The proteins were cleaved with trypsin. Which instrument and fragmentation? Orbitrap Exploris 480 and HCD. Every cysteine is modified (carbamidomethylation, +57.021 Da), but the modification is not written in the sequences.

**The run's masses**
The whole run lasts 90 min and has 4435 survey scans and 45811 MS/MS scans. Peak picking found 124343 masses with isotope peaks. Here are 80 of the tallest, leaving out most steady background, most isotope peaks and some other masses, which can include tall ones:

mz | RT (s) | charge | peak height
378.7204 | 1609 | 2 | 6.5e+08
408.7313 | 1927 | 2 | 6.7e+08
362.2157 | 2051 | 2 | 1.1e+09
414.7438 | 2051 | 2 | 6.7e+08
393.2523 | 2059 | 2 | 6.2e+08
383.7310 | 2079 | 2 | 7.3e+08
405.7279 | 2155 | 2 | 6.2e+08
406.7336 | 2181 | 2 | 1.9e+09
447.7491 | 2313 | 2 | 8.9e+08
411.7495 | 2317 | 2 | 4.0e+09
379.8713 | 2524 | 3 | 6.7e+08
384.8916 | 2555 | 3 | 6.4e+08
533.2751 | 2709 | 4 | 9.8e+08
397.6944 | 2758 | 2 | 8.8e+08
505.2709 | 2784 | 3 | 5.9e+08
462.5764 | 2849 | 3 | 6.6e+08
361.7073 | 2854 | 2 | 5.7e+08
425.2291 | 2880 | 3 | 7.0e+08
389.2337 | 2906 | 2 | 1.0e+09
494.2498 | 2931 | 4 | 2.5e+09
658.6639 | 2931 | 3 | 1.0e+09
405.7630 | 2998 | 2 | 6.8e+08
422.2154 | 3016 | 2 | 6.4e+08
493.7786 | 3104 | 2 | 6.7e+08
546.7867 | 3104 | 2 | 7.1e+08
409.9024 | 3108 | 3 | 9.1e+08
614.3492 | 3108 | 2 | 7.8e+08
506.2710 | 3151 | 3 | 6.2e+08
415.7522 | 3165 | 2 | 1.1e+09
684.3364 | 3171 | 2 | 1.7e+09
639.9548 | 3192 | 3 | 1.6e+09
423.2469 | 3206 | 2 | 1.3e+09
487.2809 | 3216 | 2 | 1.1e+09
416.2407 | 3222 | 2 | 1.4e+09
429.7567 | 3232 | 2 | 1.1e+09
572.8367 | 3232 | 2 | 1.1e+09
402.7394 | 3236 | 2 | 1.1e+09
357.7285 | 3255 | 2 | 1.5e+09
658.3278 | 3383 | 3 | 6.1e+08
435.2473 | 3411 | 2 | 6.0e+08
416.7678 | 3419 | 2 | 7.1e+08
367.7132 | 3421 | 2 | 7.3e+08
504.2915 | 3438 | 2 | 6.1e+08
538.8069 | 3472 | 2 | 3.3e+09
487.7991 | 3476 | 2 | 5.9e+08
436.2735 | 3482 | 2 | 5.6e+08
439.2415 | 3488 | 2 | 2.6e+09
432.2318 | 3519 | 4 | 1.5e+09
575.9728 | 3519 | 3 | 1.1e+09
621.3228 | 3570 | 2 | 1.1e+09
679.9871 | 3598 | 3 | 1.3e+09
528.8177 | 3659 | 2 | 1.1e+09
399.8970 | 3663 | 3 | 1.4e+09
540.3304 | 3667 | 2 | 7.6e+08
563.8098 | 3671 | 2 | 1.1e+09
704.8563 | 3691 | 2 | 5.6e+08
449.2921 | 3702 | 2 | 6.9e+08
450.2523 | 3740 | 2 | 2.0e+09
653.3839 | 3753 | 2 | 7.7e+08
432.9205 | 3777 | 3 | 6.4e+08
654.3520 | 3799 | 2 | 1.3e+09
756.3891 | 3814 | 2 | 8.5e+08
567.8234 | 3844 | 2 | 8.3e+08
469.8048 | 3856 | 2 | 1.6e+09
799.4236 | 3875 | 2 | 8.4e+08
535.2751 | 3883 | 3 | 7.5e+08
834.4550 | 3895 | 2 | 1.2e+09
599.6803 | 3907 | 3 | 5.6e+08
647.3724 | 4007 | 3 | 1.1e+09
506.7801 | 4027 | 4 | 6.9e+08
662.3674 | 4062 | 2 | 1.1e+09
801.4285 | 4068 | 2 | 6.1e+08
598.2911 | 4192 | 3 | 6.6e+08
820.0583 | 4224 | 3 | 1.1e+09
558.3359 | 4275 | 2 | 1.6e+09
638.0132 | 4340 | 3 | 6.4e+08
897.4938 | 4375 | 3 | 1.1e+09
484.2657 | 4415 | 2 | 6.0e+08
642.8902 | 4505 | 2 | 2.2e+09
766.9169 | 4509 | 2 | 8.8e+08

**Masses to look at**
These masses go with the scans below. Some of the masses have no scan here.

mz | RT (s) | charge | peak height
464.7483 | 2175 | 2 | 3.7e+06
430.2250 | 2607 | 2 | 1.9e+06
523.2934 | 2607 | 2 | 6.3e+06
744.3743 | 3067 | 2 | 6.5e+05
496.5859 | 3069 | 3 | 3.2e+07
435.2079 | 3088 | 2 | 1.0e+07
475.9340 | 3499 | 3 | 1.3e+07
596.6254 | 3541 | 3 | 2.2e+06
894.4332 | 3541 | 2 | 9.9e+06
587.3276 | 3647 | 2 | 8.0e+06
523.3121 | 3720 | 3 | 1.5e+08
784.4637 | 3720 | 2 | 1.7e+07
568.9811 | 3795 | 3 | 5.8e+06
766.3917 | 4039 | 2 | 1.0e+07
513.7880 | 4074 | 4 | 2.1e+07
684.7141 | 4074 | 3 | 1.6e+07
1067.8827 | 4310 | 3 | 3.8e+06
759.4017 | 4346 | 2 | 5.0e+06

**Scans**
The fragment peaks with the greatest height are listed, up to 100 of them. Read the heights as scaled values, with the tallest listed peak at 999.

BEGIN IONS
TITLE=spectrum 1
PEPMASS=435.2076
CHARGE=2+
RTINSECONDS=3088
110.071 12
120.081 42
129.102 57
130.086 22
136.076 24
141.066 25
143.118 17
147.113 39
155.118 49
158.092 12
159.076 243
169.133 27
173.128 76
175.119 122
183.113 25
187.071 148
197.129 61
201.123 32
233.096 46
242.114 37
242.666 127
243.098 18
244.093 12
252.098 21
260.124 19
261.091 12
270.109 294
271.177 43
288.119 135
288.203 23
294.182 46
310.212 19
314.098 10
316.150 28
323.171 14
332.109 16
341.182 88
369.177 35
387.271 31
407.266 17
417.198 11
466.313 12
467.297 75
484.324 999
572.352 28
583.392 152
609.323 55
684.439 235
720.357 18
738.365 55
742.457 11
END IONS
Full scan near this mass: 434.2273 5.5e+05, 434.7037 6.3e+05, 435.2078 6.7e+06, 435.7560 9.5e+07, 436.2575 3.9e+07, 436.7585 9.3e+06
Match: MESDLFK - highly likely
Peak annotations: 120.081 is imm. F, 129.102 is y1-H2O, 130.086 is y1-NH3, 147.113 is y1, 233.096 is a2, 261.091 is b2, 294.182 is y2, 407.266 is y3, 609.323 is y5, 720.357 is y6-H2O, 738.365 is y6

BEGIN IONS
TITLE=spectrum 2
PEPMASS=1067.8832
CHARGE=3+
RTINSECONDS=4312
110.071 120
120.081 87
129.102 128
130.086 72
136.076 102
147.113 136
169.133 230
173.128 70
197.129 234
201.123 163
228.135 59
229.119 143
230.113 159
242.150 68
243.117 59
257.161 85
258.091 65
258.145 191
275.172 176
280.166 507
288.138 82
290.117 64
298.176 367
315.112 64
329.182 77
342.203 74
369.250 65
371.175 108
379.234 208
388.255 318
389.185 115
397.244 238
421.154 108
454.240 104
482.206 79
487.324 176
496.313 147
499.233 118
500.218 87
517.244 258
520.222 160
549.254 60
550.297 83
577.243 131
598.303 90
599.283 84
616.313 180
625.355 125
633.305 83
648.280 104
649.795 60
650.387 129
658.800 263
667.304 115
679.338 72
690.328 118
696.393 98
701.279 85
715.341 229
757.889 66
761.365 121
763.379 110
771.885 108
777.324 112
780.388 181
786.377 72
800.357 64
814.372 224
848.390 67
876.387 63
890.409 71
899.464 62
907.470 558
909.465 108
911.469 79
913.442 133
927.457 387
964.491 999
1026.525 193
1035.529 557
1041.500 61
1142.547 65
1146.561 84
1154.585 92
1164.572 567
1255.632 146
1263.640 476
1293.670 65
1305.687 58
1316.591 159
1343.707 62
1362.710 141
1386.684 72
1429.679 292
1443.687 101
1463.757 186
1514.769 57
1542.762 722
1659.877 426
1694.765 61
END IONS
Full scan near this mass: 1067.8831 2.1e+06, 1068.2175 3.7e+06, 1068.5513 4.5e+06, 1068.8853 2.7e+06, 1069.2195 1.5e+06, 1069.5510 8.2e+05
Match: VGMTQVFTEEGHLIPVTVVEAGPCYVIQK - almost certain
Peak annotations: 110.071 is imm. H, 120.081 is imm. F, 129.102 is a2, 130.086 is y1-NH3, 136.076 is imm. Y, 147.113 is y1, 169.133 is internal PV-CO, 173.128 is internal VT-CO, 197.129 is internal PV, 201.123 is internal VT, 228.135 is internal QV, 229.119 is internal VE, 230.113 is internal TQ, 242.150 is internal IQ, 257.161 is y2-H2O, 258.091 is internal PC, 258.145 is y2-NH3, 275.172 is y2, 280.166 is internal PVT-H2O, 288.138 is b3, 290.117 is internal GMT, 298.176 is internal PVT, 315.112 is internal GPC, 329.182 is internal TQV, 371.175 is b4-H2O, 388.255 is y3, 389.185 is b4, 397.244 is internal PVTV, 421.154 is internal PCY, 454.240 is y7++, 487.324 is y4, 496.313 is internal PVTVV, 499.233 is b5-H2O, 500.218 is b5-NH3, 517.244 is b5, 520.222 is internal PCYV, 598.303 is b6-H2O, 599.283 is b6-NH3, 616.313 is b6, 625.355 is internal PVTVVE, 633.305 is internal PCYVI, 649.795 is b12-H2O++, 650.387 is y5, 658.800 is b12++, 715.341 is b13++, 761.365 is internal PCYVIQ, 763.379 is b7, 771.885 is b14++, 907.470 is y7, 911.469 is b17-H2O++, 964.491 is y8, 1035.529 is y9, 1146.561 is y10-H2O, 1164.572 is y10, 1263.640 is y11, 1293.670 is y23++, 1316.591 is b12, 1362.710 is y12, 1429.679 is b13, 1463.757 is y13, 1514.769 is y27-NH3++, 1542.762 is b14, 1659.877 is y15

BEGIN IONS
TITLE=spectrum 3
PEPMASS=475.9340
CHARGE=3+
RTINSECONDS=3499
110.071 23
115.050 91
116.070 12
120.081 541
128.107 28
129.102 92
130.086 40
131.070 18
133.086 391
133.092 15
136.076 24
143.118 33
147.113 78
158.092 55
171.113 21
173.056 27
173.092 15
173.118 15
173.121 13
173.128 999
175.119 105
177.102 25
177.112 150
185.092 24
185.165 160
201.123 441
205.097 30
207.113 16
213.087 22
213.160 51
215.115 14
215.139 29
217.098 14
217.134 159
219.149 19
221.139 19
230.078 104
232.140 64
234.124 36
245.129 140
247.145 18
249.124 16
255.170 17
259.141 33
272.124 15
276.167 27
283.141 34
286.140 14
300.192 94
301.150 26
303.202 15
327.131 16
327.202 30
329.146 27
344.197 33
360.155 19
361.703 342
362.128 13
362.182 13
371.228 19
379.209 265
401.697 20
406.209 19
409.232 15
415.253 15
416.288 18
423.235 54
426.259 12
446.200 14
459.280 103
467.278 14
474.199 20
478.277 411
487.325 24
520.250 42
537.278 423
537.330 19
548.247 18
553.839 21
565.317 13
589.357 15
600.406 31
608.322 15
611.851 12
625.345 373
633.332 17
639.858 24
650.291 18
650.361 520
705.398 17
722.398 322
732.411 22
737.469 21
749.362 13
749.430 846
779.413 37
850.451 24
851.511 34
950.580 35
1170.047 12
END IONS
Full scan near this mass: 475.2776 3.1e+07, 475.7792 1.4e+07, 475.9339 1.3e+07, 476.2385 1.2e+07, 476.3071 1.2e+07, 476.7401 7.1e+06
Match: FGDGVVNHLALGVK - highly likely
Peak annotations: 110.071 is imm. H, 120.081 is imm. F, 129.102 is y1-H2O, 130.086 is y1-NH3, 147.113 is y1, 177.102 is a2, 205.097 is b2, 303.202 is y3, 416.288 is y4, 426.259 is y8++, 467.278 is y9-NH3++, 487.325 is y5, 553.839 is y11++, 600.406 is y6, 639.858 is y13++, 737.469 is y7, 851.511 is y8, 950.580 is y9

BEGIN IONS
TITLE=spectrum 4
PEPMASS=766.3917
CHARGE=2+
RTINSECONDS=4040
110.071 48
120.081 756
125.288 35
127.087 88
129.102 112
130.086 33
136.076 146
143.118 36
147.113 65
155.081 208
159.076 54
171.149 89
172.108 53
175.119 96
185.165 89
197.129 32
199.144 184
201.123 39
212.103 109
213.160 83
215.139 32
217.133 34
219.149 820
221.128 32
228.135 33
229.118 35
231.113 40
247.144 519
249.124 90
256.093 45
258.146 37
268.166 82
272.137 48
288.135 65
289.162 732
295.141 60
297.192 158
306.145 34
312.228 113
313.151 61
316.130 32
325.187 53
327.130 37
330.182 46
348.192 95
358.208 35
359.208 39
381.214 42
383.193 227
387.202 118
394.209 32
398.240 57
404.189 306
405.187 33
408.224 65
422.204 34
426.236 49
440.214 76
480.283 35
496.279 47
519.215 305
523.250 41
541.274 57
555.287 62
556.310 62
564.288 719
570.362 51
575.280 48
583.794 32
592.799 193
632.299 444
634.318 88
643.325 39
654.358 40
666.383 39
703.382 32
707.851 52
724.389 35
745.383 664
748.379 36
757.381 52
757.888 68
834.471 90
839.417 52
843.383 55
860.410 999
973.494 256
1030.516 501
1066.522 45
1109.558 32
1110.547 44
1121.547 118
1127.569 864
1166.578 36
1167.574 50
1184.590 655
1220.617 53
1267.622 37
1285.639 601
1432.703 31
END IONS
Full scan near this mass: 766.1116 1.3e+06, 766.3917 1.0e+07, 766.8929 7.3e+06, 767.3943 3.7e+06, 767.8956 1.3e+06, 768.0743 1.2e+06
Match: VFTGPGLDLLDDNR - almost certain
Peak annotations: 120.081 is imm. F, 127.087 is internal GP-CO, 155.081 is internal GP, 159.076 is internal TG, 175.119 is y1, 201.123 is internal LD-CO, 212.103 is internal GPG, 219.149 is a2, 221.128 is internal FT-CO, 229.118 is internal LD, 231.113 is internal FT-H2O, 247.144 is b2, 249.124 is internal FT, 268.166 is internal PGL, 272.137 is y2-NH3, 288.135 is internal FTG-H2O, 289.162 is y2, 306.145 is internal FTG, 313.151 is internal TGPG, 325.187 is internal GPGL, 330.182 is b3-H2O, 348.192 is b3, 383.193 is internal PGLD, 387.202 is b4-H2O, 404.189 is y3, 496.279 is internal PGLDL, 519.215 is y4, 541.274 is b6-H2O, 555.287 is y10-H2O++, 564.288 is y10++, 583.794 is y11-H2O++, 592.799 is y11++, 632.299 is y5, 634.318 is y12-H2O++, 643.325 is y12++, 654.358 is b7-H2O, 707.851 is y13-H2O++, 745.383 is y6, 757.381 is prec-H2O++, 757.888 is prec-H2O++ iso1, 843.383 is y7-NH3, 860.410 is y7, 973.494 is y8, 1030.516 is y9, 1109.558 is y10-H2O, 1110.547 is y10-NH3, 1127.569 is y10, 1166.578 is y11-H2O, 1167.574 is y11-NH3, 1184.590 is y11, 1267.622 is y12-H2O, 1285.639 is y12, 1432.703 is y13

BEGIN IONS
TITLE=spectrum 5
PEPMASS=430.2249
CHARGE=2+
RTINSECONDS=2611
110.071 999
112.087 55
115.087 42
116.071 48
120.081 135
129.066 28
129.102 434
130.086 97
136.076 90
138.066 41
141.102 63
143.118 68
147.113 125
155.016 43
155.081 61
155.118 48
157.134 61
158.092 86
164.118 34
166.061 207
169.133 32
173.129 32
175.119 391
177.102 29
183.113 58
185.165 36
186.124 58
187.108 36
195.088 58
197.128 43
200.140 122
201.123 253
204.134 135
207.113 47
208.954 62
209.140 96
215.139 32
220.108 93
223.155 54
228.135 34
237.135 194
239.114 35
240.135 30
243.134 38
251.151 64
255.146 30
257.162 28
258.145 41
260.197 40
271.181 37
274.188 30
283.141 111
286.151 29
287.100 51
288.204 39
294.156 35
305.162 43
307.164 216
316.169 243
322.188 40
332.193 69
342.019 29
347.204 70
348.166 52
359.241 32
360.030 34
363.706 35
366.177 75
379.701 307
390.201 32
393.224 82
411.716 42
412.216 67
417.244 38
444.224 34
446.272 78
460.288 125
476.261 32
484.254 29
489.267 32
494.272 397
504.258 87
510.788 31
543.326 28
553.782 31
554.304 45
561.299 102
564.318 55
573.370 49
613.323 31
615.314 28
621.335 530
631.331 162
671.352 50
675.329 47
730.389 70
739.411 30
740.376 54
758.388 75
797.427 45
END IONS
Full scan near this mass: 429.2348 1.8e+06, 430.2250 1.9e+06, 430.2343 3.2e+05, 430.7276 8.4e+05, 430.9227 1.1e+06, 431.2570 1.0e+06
Match: DLHTAFR - more likely than not
Peak annotations: 110.071 is imm. H, 112.087 is imm. R-NH3, 120.081 is imm. F, 158.092 is y1-NH3, 175.119 is y1, 201.123 is a2, 305.162 is y2-NH3, 307.164 is y5-H2O++, 316.169 is y5++, 322.188 is y2, 348.166 is b3-H2O, 363.706 is y6-H2O++, 366.177 is b3, 393.224 is y3, 476.261 is y4-H2O, 494.272 is y4, 613.323 is y5-H2O, 631.331 is y5

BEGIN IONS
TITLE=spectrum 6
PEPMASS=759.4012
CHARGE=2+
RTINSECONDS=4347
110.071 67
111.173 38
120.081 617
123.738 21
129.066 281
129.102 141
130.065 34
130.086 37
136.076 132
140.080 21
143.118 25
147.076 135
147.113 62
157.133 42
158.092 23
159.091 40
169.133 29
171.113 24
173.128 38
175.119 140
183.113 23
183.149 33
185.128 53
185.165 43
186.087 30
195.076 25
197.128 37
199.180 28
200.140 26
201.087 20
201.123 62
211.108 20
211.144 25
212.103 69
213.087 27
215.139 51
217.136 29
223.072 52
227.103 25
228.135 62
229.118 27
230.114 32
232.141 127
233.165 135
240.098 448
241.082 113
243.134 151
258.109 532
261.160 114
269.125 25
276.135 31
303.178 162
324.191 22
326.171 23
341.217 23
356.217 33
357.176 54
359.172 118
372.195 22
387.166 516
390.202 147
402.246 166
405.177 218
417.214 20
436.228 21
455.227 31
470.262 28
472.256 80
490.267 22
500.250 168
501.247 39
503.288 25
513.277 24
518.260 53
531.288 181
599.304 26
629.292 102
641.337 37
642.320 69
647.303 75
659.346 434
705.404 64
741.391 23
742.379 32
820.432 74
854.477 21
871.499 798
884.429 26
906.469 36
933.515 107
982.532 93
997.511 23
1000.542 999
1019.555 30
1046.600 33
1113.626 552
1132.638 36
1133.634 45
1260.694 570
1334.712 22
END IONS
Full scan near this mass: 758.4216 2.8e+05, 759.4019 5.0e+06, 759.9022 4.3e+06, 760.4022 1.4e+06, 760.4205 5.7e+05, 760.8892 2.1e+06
Match: unidentified

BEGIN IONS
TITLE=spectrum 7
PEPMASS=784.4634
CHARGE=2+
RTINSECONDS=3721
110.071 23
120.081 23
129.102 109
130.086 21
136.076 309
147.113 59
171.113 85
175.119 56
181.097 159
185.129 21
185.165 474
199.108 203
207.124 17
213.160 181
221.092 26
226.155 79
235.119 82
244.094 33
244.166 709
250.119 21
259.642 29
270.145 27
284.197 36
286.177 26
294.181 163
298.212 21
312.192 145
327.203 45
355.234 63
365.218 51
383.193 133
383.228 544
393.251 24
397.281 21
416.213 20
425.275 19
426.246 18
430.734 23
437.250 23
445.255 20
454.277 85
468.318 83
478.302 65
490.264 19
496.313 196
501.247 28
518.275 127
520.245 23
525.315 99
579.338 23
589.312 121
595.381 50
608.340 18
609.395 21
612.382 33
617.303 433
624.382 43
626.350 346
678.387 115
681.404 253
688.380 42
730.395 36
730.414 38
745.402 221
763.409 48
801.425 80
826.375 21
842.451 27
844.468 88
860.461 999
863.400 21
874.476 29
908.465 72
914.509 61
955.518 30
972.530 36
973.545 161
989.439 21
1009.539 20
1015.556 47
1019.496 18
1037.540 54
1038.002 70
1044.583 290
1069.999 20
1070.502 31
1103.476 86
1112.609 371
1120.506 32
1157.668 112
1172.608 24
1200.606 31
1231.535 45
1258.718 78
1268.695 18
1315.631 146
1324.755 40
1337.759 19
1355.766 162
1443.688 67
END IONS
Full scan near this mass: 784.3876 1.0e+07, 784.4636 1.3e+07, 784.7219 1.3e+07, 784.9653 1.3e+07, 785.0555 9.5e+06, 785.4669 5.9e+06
Match: IVPTIAIPHPLGDPK - almost certain
Peak annotations: 110.071 is imm. H, 129.102 is y1-H2O, 130.086 is y1-NH3, 147.113 is y1, 171.113 is internal LG, 181.097 is internal PT-H2O, 185.129 is internal IA, 185.165 is a2, 199.108 is internal PT, 207.124 is internal PH-CO, 213.160 is b2, 226.155 is y2-H2O, 235.119 is internal PH, 244.166 is y2, 286.177 is internal TIA, 294.181 is internal PTI-H2O, 298.212 is internal IAI, 312.192 is internal PTI, 383.193 is internal PLGD, 383.228 is internal PTIA, 393.251 is b4-H2O, 416.213 is y4, 430.734 is y8++, 445.255 is internal IPHP, 496.313 is internal PTIAI, 579.338 is y11++, 595.381 is b6, 608.340 is y6-H2O, 617.303 is internal PHPLGD, 626.350 is y6, 678.387 is y13++, 745.402 is y7-H2O, 763.409 is y7, 842.451 is y8-H2O, 860.461 is y8, 973.545 is y9, 1044.583 is y10, 1157.668 is y11, 1258.718 is y12, 1324.755 is b13, 1337.759 is y13-H2O, 1355.766 is y13
Looks chimeric with: VINYLRDYYDQYGVAPM(ox)VR, charge 3, m/z 784.39; its peaks: 175.119 is y1, 327.203 is b3, 490.264 is b4, 518.275 is y4, 589.312 is y5, 688.380 is y6, 874.476 is b7, 908.465 is y8, 1037.540 is b8, 1200.606 is b9, 1315.631 is b10, 1443.688 is b11

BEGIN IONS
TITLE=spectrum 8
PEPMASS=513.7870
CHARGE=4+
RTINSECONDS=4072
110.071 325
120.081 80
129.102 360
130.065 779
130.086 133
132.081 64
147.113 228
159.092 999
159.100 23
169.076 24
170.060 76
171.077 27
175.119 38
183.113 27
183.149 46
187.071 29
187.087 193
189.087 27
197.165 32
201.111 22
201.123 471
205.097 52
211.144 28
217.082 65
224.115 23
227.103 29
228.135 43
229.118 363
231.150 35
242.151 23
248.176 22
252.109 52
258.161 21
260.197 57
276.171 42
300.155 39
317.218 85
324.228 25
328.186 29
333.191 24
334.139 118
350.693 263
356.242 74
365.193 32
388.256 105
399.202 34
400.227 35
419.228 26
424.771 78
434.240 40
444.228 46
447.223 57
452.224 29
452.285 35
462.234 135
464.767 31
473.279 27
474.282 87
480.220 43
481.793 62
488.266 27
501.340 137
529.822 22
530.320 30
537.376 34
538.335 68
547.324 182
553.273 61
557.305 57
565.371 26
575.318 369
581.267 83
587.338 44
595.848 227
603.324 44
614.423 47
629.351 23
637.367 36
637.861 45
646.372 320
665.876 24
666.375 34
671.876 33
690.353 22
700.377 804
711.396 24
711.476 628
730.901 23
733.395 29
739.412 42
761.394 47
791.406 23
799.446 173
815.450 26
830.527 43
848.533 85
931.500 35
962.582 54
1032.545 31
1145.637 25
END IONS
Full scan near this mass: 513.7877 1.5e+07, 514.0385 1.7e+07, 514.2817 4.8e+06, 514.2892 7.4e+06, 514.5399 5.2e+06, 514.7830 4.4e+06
Match: KFGEIWTDLNHPILAGLK - almost certain
Peak annotations: 110.071 is imm. H, 120.081 is imm. F, 129.102 is y1-H2O, 130.086 is y1-NH3, 147.113 is y1, 159.092 is imm. W, 183.149 is internal PI-CO, 187.071 is internal GE, 189.087 is internal TD-CO, 201.123 is internal DL-CO, 205.097 is internal FG, 211.144 is internal PI, 217.082 is internal TD, 224.115 is internal NH-CO, 228.135 is internal LN, 229.118 is internal DL, 242.151 is internal LAG, 248.176 is a2, 252.109 is internal NH, 258.161 is b2-H2O, 260.197 is y2, 276.171 is b2, 300.155 is internal GEI, 317.218 is y3, 324.228 is internal PIL, 333.191 is b3, 334.139 is internal FGE, 356.242 is y7++, 365.193 is internal LNH, 388.256 is y4, 424.771 is y8++, 434.240 is a4, 444.228 is b4-H2O, 447.223 is internal FGEI, 452.285 is internal PILAG, 462.234 is b4, 473.279 is y9-NH3++, 480.220 is internal DLNH, 481.793 is y9++, 501.340 is y5, 529.822 is y10-NH3++, 538.335 is y10++, 547.324 is a5, 557.305 is b5-H2O, 565.371 is internal PILAGL, 575.318 is b5, 587.338 is y11-NH3++, 595.848 is y11++, 614.423 is y6, 637.367 is y12-H2O++, 637.861 is y12-NH3++, 646.372 is y12++, 711.476 is y7, 730.901 is y13-NH3++, 739.412 is y13++, 761.394 is b6, 848.533 is y8, 962.582 is y9

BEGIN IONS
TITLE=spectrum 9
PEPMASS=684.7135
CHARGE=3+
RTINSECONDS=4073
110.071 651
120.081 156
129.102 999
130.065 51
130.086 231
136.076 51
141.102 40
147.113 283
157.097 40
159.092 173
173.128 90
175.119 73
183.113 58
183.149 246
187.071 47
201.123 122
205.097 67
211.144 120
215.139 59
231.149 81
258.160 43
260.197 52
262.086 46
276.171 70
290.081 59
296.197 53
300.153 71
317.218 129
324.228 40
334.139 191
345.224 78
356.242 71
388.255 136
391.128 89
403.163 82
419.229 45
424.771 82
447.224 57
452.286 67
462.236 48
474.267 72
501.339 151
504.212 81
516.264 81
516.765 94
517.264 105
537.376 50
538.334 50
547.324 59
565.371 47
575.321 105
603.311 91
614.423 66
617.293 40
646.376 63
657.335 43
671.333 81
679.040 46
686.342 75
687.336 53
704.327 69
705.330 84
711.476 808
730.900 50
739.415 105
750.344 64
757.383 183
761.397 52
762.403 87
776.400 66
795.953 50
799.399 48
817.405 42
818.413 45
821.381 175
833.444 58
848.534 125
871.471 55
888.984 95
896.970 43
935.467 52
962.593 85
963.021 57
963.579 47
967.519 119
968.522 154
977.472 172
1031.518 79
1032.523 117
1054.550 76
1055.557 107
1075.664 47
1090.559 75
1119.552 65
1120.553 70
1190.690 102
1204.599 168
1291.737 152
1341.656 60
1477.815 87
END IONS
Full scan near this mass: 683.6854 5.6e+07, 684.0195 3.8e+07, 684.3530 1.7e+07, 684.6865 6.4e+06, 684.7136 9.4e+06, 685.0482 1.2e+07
The same neutral mass as scan 8, at another charge and at about the same time. Recurring here: that scan's y6, y7, y7++, y8, y8++, y10++, y12++ and y13++.
Match: KFGEIWTDLNHPILAGLK - almost certain
Peak annotations: 110.071 is imm. H, 120.081 is imm. F, 129.102 is y1-H2O, 130.086 is y1-NH3, 147.113 is y1, 159.092 is imm. W, 183.149 is internal PI-CO, 187.071 is internal GE, 205.097 is internal FG, 211.144 is internal PI, 258.160 is b2-H2O, 260.197 is y2, 276.171 is b2, 300.153 is internal GEI, 317.218 is y3, 324.228 is internal PIL, 334.139 is internal FGE, 356.242 is y7++, 388.255 is y4, 403.163 is internal WTD, 424.771 is y8++, 447.224 is internal FGEI, 452.286 is internal PILAG, 462.236 is b4, 501.339 is y5, 538.334 is y10++, 547.324 is a5, 565.371 is internal PILAGL, 575.321 is b5, 614.423 is y6, 646.376 is y12++, 671.333 is b11++, 679.040 is prec-NH3+++, 711.476 is y7, 730.900 is y13-NH3++, 739.415 is y13++, 761.397 is b6, 776.400 is b13++, 795.953 is y14++, 848.534 is y8, 888.984 is y16++, 896.970 is b16++, 977.472 is b8, 1075.664 is y10, 1090.559 is b9, 1190.690 is y11, 1204.599 is b10, 1291.737 is y12, 1341.656 is b11, 1477.815 is y13
Looks chimeric with: VTITCEIISPIAM(ox)EEGLR, charge 3, m/z 683.35; its peaks: 175.119 is y1, 201.123 is b2, 345.224 is y3, 474.267 is y4, 603.311 is y5, 704.327 is b6, 750.344 is y6, 821.381 is y7, 1031.518 is y9

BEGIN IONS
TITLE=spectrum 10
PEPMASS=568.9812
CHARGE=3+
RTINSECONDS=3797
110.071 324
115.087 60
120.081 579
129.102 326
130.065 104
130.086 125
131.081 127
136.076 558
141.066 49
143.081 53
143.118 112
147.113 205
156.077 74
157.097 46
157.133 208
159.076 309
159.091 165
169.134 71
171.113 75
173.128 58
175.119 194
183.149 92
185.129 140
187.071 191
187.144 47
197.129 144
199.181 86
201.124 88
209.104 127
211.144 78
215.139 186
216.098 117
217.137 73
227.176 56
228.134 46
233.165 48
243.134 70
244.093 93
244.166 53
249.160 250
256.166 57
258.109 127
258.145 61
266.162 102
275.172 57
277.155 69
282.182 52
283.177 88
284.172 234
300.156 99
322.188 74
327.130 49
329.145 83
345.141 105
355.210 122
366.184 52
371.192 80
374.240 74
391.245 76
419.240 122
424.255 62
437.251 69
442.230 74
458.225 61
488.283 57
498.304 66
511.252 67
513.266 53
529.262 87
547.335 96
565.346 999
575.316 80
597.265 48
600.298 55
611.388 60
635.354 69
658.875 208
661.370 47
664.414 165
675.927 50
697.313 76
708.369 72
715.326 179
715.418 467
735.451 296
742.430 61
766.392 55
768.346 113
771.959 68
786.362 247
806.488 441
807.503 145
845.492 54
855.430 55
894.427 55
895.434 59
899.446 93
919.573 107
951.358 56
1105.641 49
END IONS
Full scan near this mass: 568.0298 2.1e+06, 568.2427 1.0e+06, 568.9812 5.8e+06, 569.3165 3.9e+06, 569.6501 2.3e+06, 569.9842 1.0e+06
Match: TGGELAADALAAVPLAHK - almost certain
Peak annotations: 110.071 is imm. H, 129.102 is y1-H2O, 130.086 is y1-NH3, 131.081 is a2, 141.066 is b2-H2O, 147.113 is y1, 159.076 is b2, 216.098 is b3, 244.093 is internal GGE, 256.166 is internal LAA, 258.109 is internal AAD, 266.162 is y2-H2O, 282.182 is internal PLA, 283.177 is y5++, 284.172 is y2, 300.156 is internal GEL, 322.188 is internal LAH, 327.130 is b4-H2O, 329.145 is internal AADA, 345.141 is b4, 355.210 is y3, 371.192 is internal GELA, 419.240 is internal PLAH, 458.225 is b5, 511.252 is b6-H2O, 529.262 is b6, 565.346 is y5, 600.298 is b7, 664.414 is y6, 697.313 is b8-H2O, 715.326 is b8, 735.451 is y7, 768.346 is b9-H2O, 786.362 is b9, 806.488 is y8, 899.446 is b10, 919.573 is y9, 1105.641 is y11

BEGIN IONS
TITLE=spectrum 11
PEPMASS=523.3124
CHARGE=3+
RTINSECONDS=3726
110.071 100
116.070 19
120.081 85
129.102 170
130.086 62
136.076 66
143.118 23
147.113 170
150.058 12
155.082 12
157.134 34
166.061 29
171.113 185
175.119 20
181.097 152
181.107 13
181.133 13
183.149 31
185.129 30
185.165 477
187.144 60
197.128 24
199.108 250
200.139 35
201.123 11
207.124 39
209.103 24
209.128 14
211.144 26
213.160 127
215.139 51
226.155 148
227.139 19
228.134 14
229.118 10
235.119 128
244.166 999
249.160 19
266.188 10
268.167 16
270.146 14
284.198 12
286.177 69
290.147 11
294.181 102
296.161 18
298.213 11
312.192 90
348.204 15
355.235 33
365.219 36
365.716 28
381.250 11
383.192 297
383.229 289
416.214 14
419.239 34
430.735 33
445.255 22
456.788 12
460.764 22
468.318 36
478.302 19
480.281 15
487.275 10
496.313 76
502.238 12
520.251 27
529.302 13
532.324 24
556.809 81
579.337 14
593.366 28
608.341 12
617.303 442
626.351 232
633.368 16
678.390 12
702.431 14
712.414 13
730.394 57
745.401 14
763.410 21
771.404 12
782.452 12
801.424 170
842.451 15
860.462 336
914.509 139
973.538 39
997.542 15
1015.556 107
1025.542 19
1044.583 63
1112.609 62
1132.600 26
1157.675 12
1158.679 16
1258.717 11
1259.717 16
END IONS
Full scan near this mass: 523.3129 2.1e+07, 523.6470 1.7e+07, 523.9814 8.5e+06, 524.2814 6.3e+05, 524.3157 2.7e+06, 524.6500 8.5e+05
Same neutral mass as scan 7, in a different charge state and at about the same time. Shared peaks include that scan's y8, y8++, y9, y10, y11, y11++, y12 and y13++.
Match: IVPTIAIPHPLGDPK - almost certain
Peak annotations: 110.071 is imm. H, 129.102 is y1-H2O, 130.086 is y1-NH3, 147.113 is y1, 185.165 is a2, 213.160 is b2, 226.155 is y2-H2O, 227.139 is y2-NH3, 244.166 is y2, 268.167 is internal PLG, 286.177 is internal TIA, 294.181 is internal PTI-H2O, 298.213 is internal IAI, 312.192 is internal PTI, 348.204 is internal IPH, 383.192 is internal PLGD, 383.229 is internal PTIA, 416.214 is y4, 419.239 is internal AIPH, 430.735 is y8++, 445.255 is internal IPHP, 487.275 is y9++, 496.313 is internal PTIAI, 529.302 is y5, 579.337 is y11++, 593.366 is internal PTIAIP, 608.341 is y6-H2O, 617.303 is internal PHPLGD, 626.351 is y6, 678.390 is y13++, 745.401 is y7-H2O, 763.410 is y7, 842.451 is y8-H2O, 860.462 is y8, 973.538 is y9, 1044.583 is y10, 1157.675 is y11, 1158.679 is y11 iso1, 1258.717 is y12, 1259.717 is y12 iso1

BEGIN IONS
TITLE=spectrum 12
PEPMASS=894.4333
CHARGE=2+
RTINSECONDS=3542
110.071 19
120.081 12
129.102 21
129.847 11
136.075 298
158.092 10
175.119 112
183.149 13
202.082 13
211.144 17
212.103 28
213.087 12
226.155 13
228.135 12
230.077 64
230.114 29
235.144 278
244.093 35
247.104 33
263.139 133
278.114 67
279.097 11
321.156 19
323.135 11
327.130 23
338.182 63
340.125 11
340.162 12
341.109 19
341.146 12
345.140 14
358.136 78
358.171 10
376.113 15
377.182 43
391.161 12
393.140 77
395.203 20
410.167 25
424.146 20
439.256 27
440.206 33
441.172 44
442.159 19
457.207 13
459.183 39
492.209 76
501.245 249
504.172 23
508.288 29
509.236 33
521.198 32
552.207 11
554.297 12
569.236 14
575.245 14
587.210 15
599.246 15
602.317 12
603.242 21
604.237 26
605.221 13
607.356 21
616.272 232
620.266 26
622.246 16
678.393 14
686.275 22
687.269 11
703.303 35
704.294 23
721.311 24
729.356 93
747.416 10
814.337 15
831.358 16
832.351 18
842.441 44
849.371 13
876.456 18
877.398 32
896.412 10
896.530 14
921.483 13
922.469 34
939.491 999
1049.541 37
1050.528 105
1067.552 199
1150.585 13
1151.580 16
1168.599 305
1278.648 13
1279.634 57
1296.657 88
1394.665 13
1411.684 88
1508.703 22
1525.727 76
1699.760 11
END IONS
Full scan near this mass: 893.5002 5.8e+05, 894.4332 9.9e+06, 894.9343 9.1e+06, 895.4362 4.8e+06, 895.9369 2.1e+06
Match: VYNDQTQPLIDYYR - almost certain
Peak annotations: 136.075 is imm. Y, 158.092 is y1-NH3, 175.119 is y1, 183.149 is internal PL-CO, 202.082 is internal ND-CO, 211.144 is internal PL, 212.103 is internal QT-H2O, 230.077 is internal ND, 230.114 is internal QT, 235.144 is a2, 244.093 is internal DQ, 263.139 is b2, 278.114 is internal YN, 279.097 is internal DY, 321.156 is y2-NH3, 327.130 is internal DQT-H2O, 338.182 is y2, 340.162 is internal QTQ-H2O, 345.140 is internal DQT, 358.136 is internal NDQ, 358.171 is internal QTQ, 377.182 is b3, 393.140 is internal YND, 439.256 is internal PLID, 442.159 is internal DYY, 459.183 is internal NDQT, 492.209 is b4, 501.245 is y3, 521.198 is internal YNDQ, 599.246 is y4-NH3, 602.317 is internal PLIDY, 603.242 is b5-NH3, 616.272 is y4, 620.266 is b5, 703.303 is b6-H2O, 704.294 is b6-NH3, 721.311 is b6, 729.356 is y5, 831.358 is b7-H2O, 832.351 is b7-NH3, 842.441 is y6, 849.371 is b7, 921.483 is y7-H2O, 922.469 is y7-NH3, 939.491 is y7, 1049.541 is y8-H2O, 1050.528 is y8-NH3, 1067.552 is y8, 1150.585 is y9-H2O, 1151.580 is y9-NH3, 1168.599 is y9, 1278.648 is y10-H2O, 1279.634 is y10-NH3, 1296.657 is y10, 1394.665 is y11-NH3, 1411.684 is y11, 1508.703 is y12-NH3, 1525.727 is y12

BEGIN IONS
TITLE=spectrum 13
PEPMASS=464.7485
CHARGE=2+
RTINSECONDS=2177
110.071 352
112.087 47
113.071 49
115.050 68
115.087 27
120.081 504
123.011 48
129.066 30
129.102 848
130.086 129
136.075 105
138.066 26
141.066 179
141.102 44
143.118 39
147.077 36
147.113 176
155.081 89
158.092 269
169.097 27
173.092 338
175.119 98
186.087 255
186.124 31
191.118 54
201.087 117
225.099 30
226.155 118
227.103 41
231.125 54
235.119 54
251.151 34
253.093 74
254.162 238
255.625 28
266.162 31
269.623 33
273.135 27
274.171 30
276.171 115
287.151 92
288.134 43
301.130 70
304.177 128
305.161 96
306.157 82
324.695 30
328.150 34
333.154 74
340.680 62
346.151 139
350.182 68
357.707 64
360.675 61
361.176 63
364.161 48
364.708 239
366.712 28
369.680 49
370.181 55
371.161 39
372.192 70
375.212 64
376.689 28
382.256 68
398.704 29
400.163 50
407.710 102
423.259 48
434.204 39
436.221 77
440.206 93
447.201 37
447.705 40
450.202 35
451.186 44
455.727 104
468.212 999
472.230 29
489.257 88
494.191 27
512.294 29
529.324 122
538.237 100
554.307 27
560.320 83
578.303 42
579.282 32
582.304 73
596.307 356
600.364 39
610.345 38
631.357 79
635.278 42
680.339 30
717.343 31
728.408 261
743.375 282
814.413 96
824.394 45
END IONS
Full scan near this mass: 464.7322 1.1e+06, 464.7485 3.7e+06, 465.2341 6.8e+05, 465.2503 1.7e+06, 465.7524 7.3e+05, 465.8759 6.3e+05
Match: AEPAHYLK - more likely than not
Peak annotations: 110.071 is imm. H, 129.102 is y1-H2O, 130.086 is y1-NH3, 136.075 is imm. Y, 147.113 is y1, 173.092 is a2, 201.087 is b2, 364.708 is y6++, 423.259 is y3, 560.320 is y4, 631.357 is y5, 728.408 is y6

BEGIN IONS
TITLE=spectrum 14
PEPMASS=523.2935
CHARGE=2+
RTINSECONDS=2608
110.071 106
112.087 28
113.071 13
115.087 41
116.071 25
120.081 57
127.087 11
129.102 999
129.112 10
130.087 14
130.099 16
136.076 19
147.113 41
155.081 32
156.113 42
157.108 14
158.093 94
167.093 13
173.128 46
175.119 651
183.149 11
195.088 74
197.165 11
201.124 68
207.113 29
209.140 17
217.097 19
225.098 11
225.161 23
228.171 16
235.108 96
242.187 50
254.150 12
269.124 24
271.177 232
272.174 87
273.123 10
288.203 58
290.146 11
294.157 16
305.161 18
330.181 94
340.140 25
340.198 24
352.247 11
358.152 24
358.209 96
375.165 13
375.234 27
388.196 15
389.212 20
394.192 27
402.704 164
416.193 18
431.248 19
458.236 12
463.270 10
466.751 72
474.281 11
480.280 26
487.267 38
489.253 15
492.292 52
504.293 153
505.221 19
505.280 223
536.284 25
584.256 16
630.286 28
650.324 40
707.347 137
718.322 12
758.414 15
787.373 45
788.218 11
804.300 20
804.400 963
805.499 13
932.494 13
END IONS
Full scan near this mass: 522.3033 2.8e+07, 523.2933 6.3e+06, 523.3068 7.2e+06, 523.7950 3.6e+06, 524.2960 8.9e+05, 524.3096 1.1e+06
Match: IKPGNFVDR - almost certain
Peak annotations: 112.087 is imm. R-NH3, 120.081 is imm. F, 127.087 is internal PG-CO, 129.112 is imm. R, 155.081 is internal PG, 157.108 is y1-H2O, 158.093 is y1-NH3, 175.119 is y1, 225.161 is b2-NH3, 242.187 is b2, 269.124 is internal PGN, 290.146 is y2, 389.212 is y3, 394.192 is y7-NH3++, 402.704 is y7++, 416.193 is internal PGNF, 458.236 is y8-NH3++, 466.751 is y8++, 492.292 is b5-H2O, 536.284 is y4, 630.286 is internal PGNFVD, 650.324 is y5, 707.347 is y6, 787.373 is y7-NH3, 804.400 is y7, 932.494 is y8

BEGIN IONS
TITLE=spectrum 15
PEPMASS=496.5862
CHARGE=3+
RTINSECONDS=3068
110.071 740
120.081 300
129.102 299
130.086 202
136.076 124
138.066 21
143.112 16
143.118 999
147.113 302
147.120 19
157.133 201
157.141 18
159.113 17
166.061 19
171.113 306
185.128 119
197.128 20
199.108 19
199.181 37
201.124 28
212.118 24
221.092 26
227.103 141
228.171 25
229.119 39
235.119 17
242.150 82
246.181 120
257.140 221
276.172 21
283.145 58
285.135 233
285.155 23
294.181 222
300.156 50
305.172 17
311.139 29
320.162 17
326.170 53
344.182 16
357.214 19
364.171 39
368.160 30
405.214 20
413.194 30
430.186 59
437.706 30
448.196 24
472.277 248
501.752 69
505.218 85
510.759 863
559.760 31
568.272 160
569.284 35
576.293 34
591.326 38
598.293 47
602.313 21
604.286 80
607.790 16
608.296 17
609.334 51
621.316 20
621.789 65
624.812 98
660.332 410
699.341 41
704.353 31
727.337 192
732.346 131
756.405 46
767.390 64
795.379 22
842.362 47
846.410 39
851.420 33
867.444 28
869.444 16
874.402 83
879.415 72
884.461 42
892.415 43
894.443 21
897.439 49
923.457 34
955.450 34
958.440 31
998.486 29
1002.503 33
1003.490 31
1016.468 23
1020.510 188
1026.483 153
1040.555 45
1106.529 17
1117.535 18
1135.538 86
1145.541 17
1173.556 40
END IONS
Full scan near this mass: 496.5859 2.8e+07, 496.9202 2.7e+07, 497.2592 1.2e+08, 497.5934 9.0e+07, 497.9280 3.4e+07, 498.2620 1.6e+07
Match: HFYGVQFHPEVK - almost certain
Peak annotations: 110.071 is imm. H, 120.081 is imm. F, 129.102 is y1-H2O, 130.086 is y1-NH3, 136.076 is imm. Y, 147.113 is y1, 228.171 is y2-H2O, 246.181 is y2, 257.140 is a2, 285.135 is b2, 285.155 is internal GVQ, 305.172 is y5++, 320.162 is internal YGV, 326.170 is internal PEV, 357.214 is y3-H2O, 368.160 is internal FYG, 413.194 is internal QFH, 430.186 is b3-H2O, 448.196 is b3, 472.277 is y4, 505.218 is b4, 576.293 is a5, 591.326 is y5-H2O, 602.313 is y10++, 604.286 is b5, 609.334 is y5, 621.789 is b10++, 704.353 is a6, 732.346 is b6, 756.405 is y6, 851.420 is a7, 867.444 is y7-NH3, 879.415 is b7, 884.461 is y7, 1016.468 is b8, 1040.555 is y9
Looks chimeric with: GIALDPSRQEEFK, charge 3, m/z 497.26; its peaks: 171.113 is b2, 242.150 is b3, 294.181 is y2, 923.457 is y7, 1020.510 is y8, 1135.538 is y9

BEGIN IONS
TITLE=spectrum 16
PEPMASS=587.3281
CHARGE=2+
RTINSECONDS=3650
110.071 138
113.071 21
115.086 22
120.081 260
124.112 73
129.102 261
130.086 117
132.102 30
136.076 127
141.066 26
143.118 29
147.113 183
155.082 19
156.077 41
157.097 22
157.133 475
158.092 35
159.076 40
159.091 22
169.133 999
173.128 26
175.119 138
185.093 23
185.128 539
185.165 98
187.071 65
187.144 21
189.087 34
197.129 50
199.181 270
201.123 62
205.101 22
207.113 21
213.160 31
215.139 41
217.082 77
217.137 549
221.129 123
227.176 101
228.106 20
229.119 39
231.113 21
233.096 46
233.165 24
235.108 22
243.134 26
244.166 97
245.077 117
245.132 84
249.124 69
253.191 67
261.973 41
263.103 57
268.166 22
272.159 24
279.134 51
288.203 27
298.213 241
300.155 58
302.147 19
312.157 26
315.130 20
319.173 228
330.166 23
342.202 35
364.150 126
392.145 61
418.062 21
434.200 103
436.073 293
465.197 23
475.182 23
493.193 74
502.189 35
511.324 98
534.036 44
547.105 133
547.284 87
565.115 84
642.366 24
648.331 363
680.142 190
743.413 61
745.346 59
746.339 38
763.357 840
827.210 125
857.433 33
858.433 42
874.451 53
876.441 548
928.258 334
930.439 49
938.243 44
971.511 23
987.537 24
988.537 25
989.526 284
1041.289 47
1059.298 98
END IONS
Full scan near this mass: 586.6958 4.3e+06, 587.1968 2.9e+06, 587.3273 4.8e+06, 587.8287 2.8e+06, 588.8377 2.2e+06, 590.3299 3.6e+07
Match: ALLIDTIDSGR - almost certain
Peak annotations: 157.133 is a2, 158.092 is y1-NH3, 175.119 is y1, 185.128 is b2, 298.213 is b3, 302.147 is y3-NH3, 312.157 is internal IDT-H2O, 319.173 is y3, 330.166 is internal IDT, 342.202 is internal LID, 434.200 is y4, 547.284 is y5, 648.331 is y6, 745.346 is y7-H2O, 763.357 is y7, 858.433 is y8-H2O, 876.441 is y8, 971.511 is y9-H2O, 989.526 is y9

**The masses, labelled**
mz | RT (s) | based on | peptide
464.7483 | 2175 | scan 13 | AEPAHYLK (uncertain)
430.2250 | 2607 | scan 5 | DLHTAFR (uncertain)
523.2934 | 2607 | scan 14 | IKPGNFVDR
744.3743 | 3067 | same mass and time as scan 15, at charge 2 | HFYGVQFHPEVK
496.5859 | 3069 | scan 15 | HFYGVQFHPEVK
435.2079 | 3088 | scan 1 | MESDLFK
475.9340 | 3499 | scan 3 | FGDGVVNHLALGVK
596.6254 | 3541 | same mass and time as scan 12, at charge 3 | VYNDQTQPLIDYYR
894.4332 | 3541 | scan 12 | VYNDQTQPLIDYYR
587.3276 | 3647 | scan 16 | ALLIDTIDSGR
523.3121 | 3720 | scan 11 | IVPTIAIPHPLGDPK
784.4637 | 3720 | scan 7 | IVPTIAIPHPLGDPK
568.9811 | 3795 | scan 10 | TGGELAADALAAVPLAHK
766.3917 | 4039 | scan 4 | VFTGPGLDLLDDNR
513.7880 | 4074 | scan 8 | KFGEIWTDLNHPILAGLK
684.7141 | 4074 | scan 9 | KFGEIWTDLNHPILAGLK
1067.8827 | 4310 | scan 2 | VGMTQVFTEEGHLIPVTVVEAGPCYVIQK
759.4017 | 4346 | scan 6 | unknown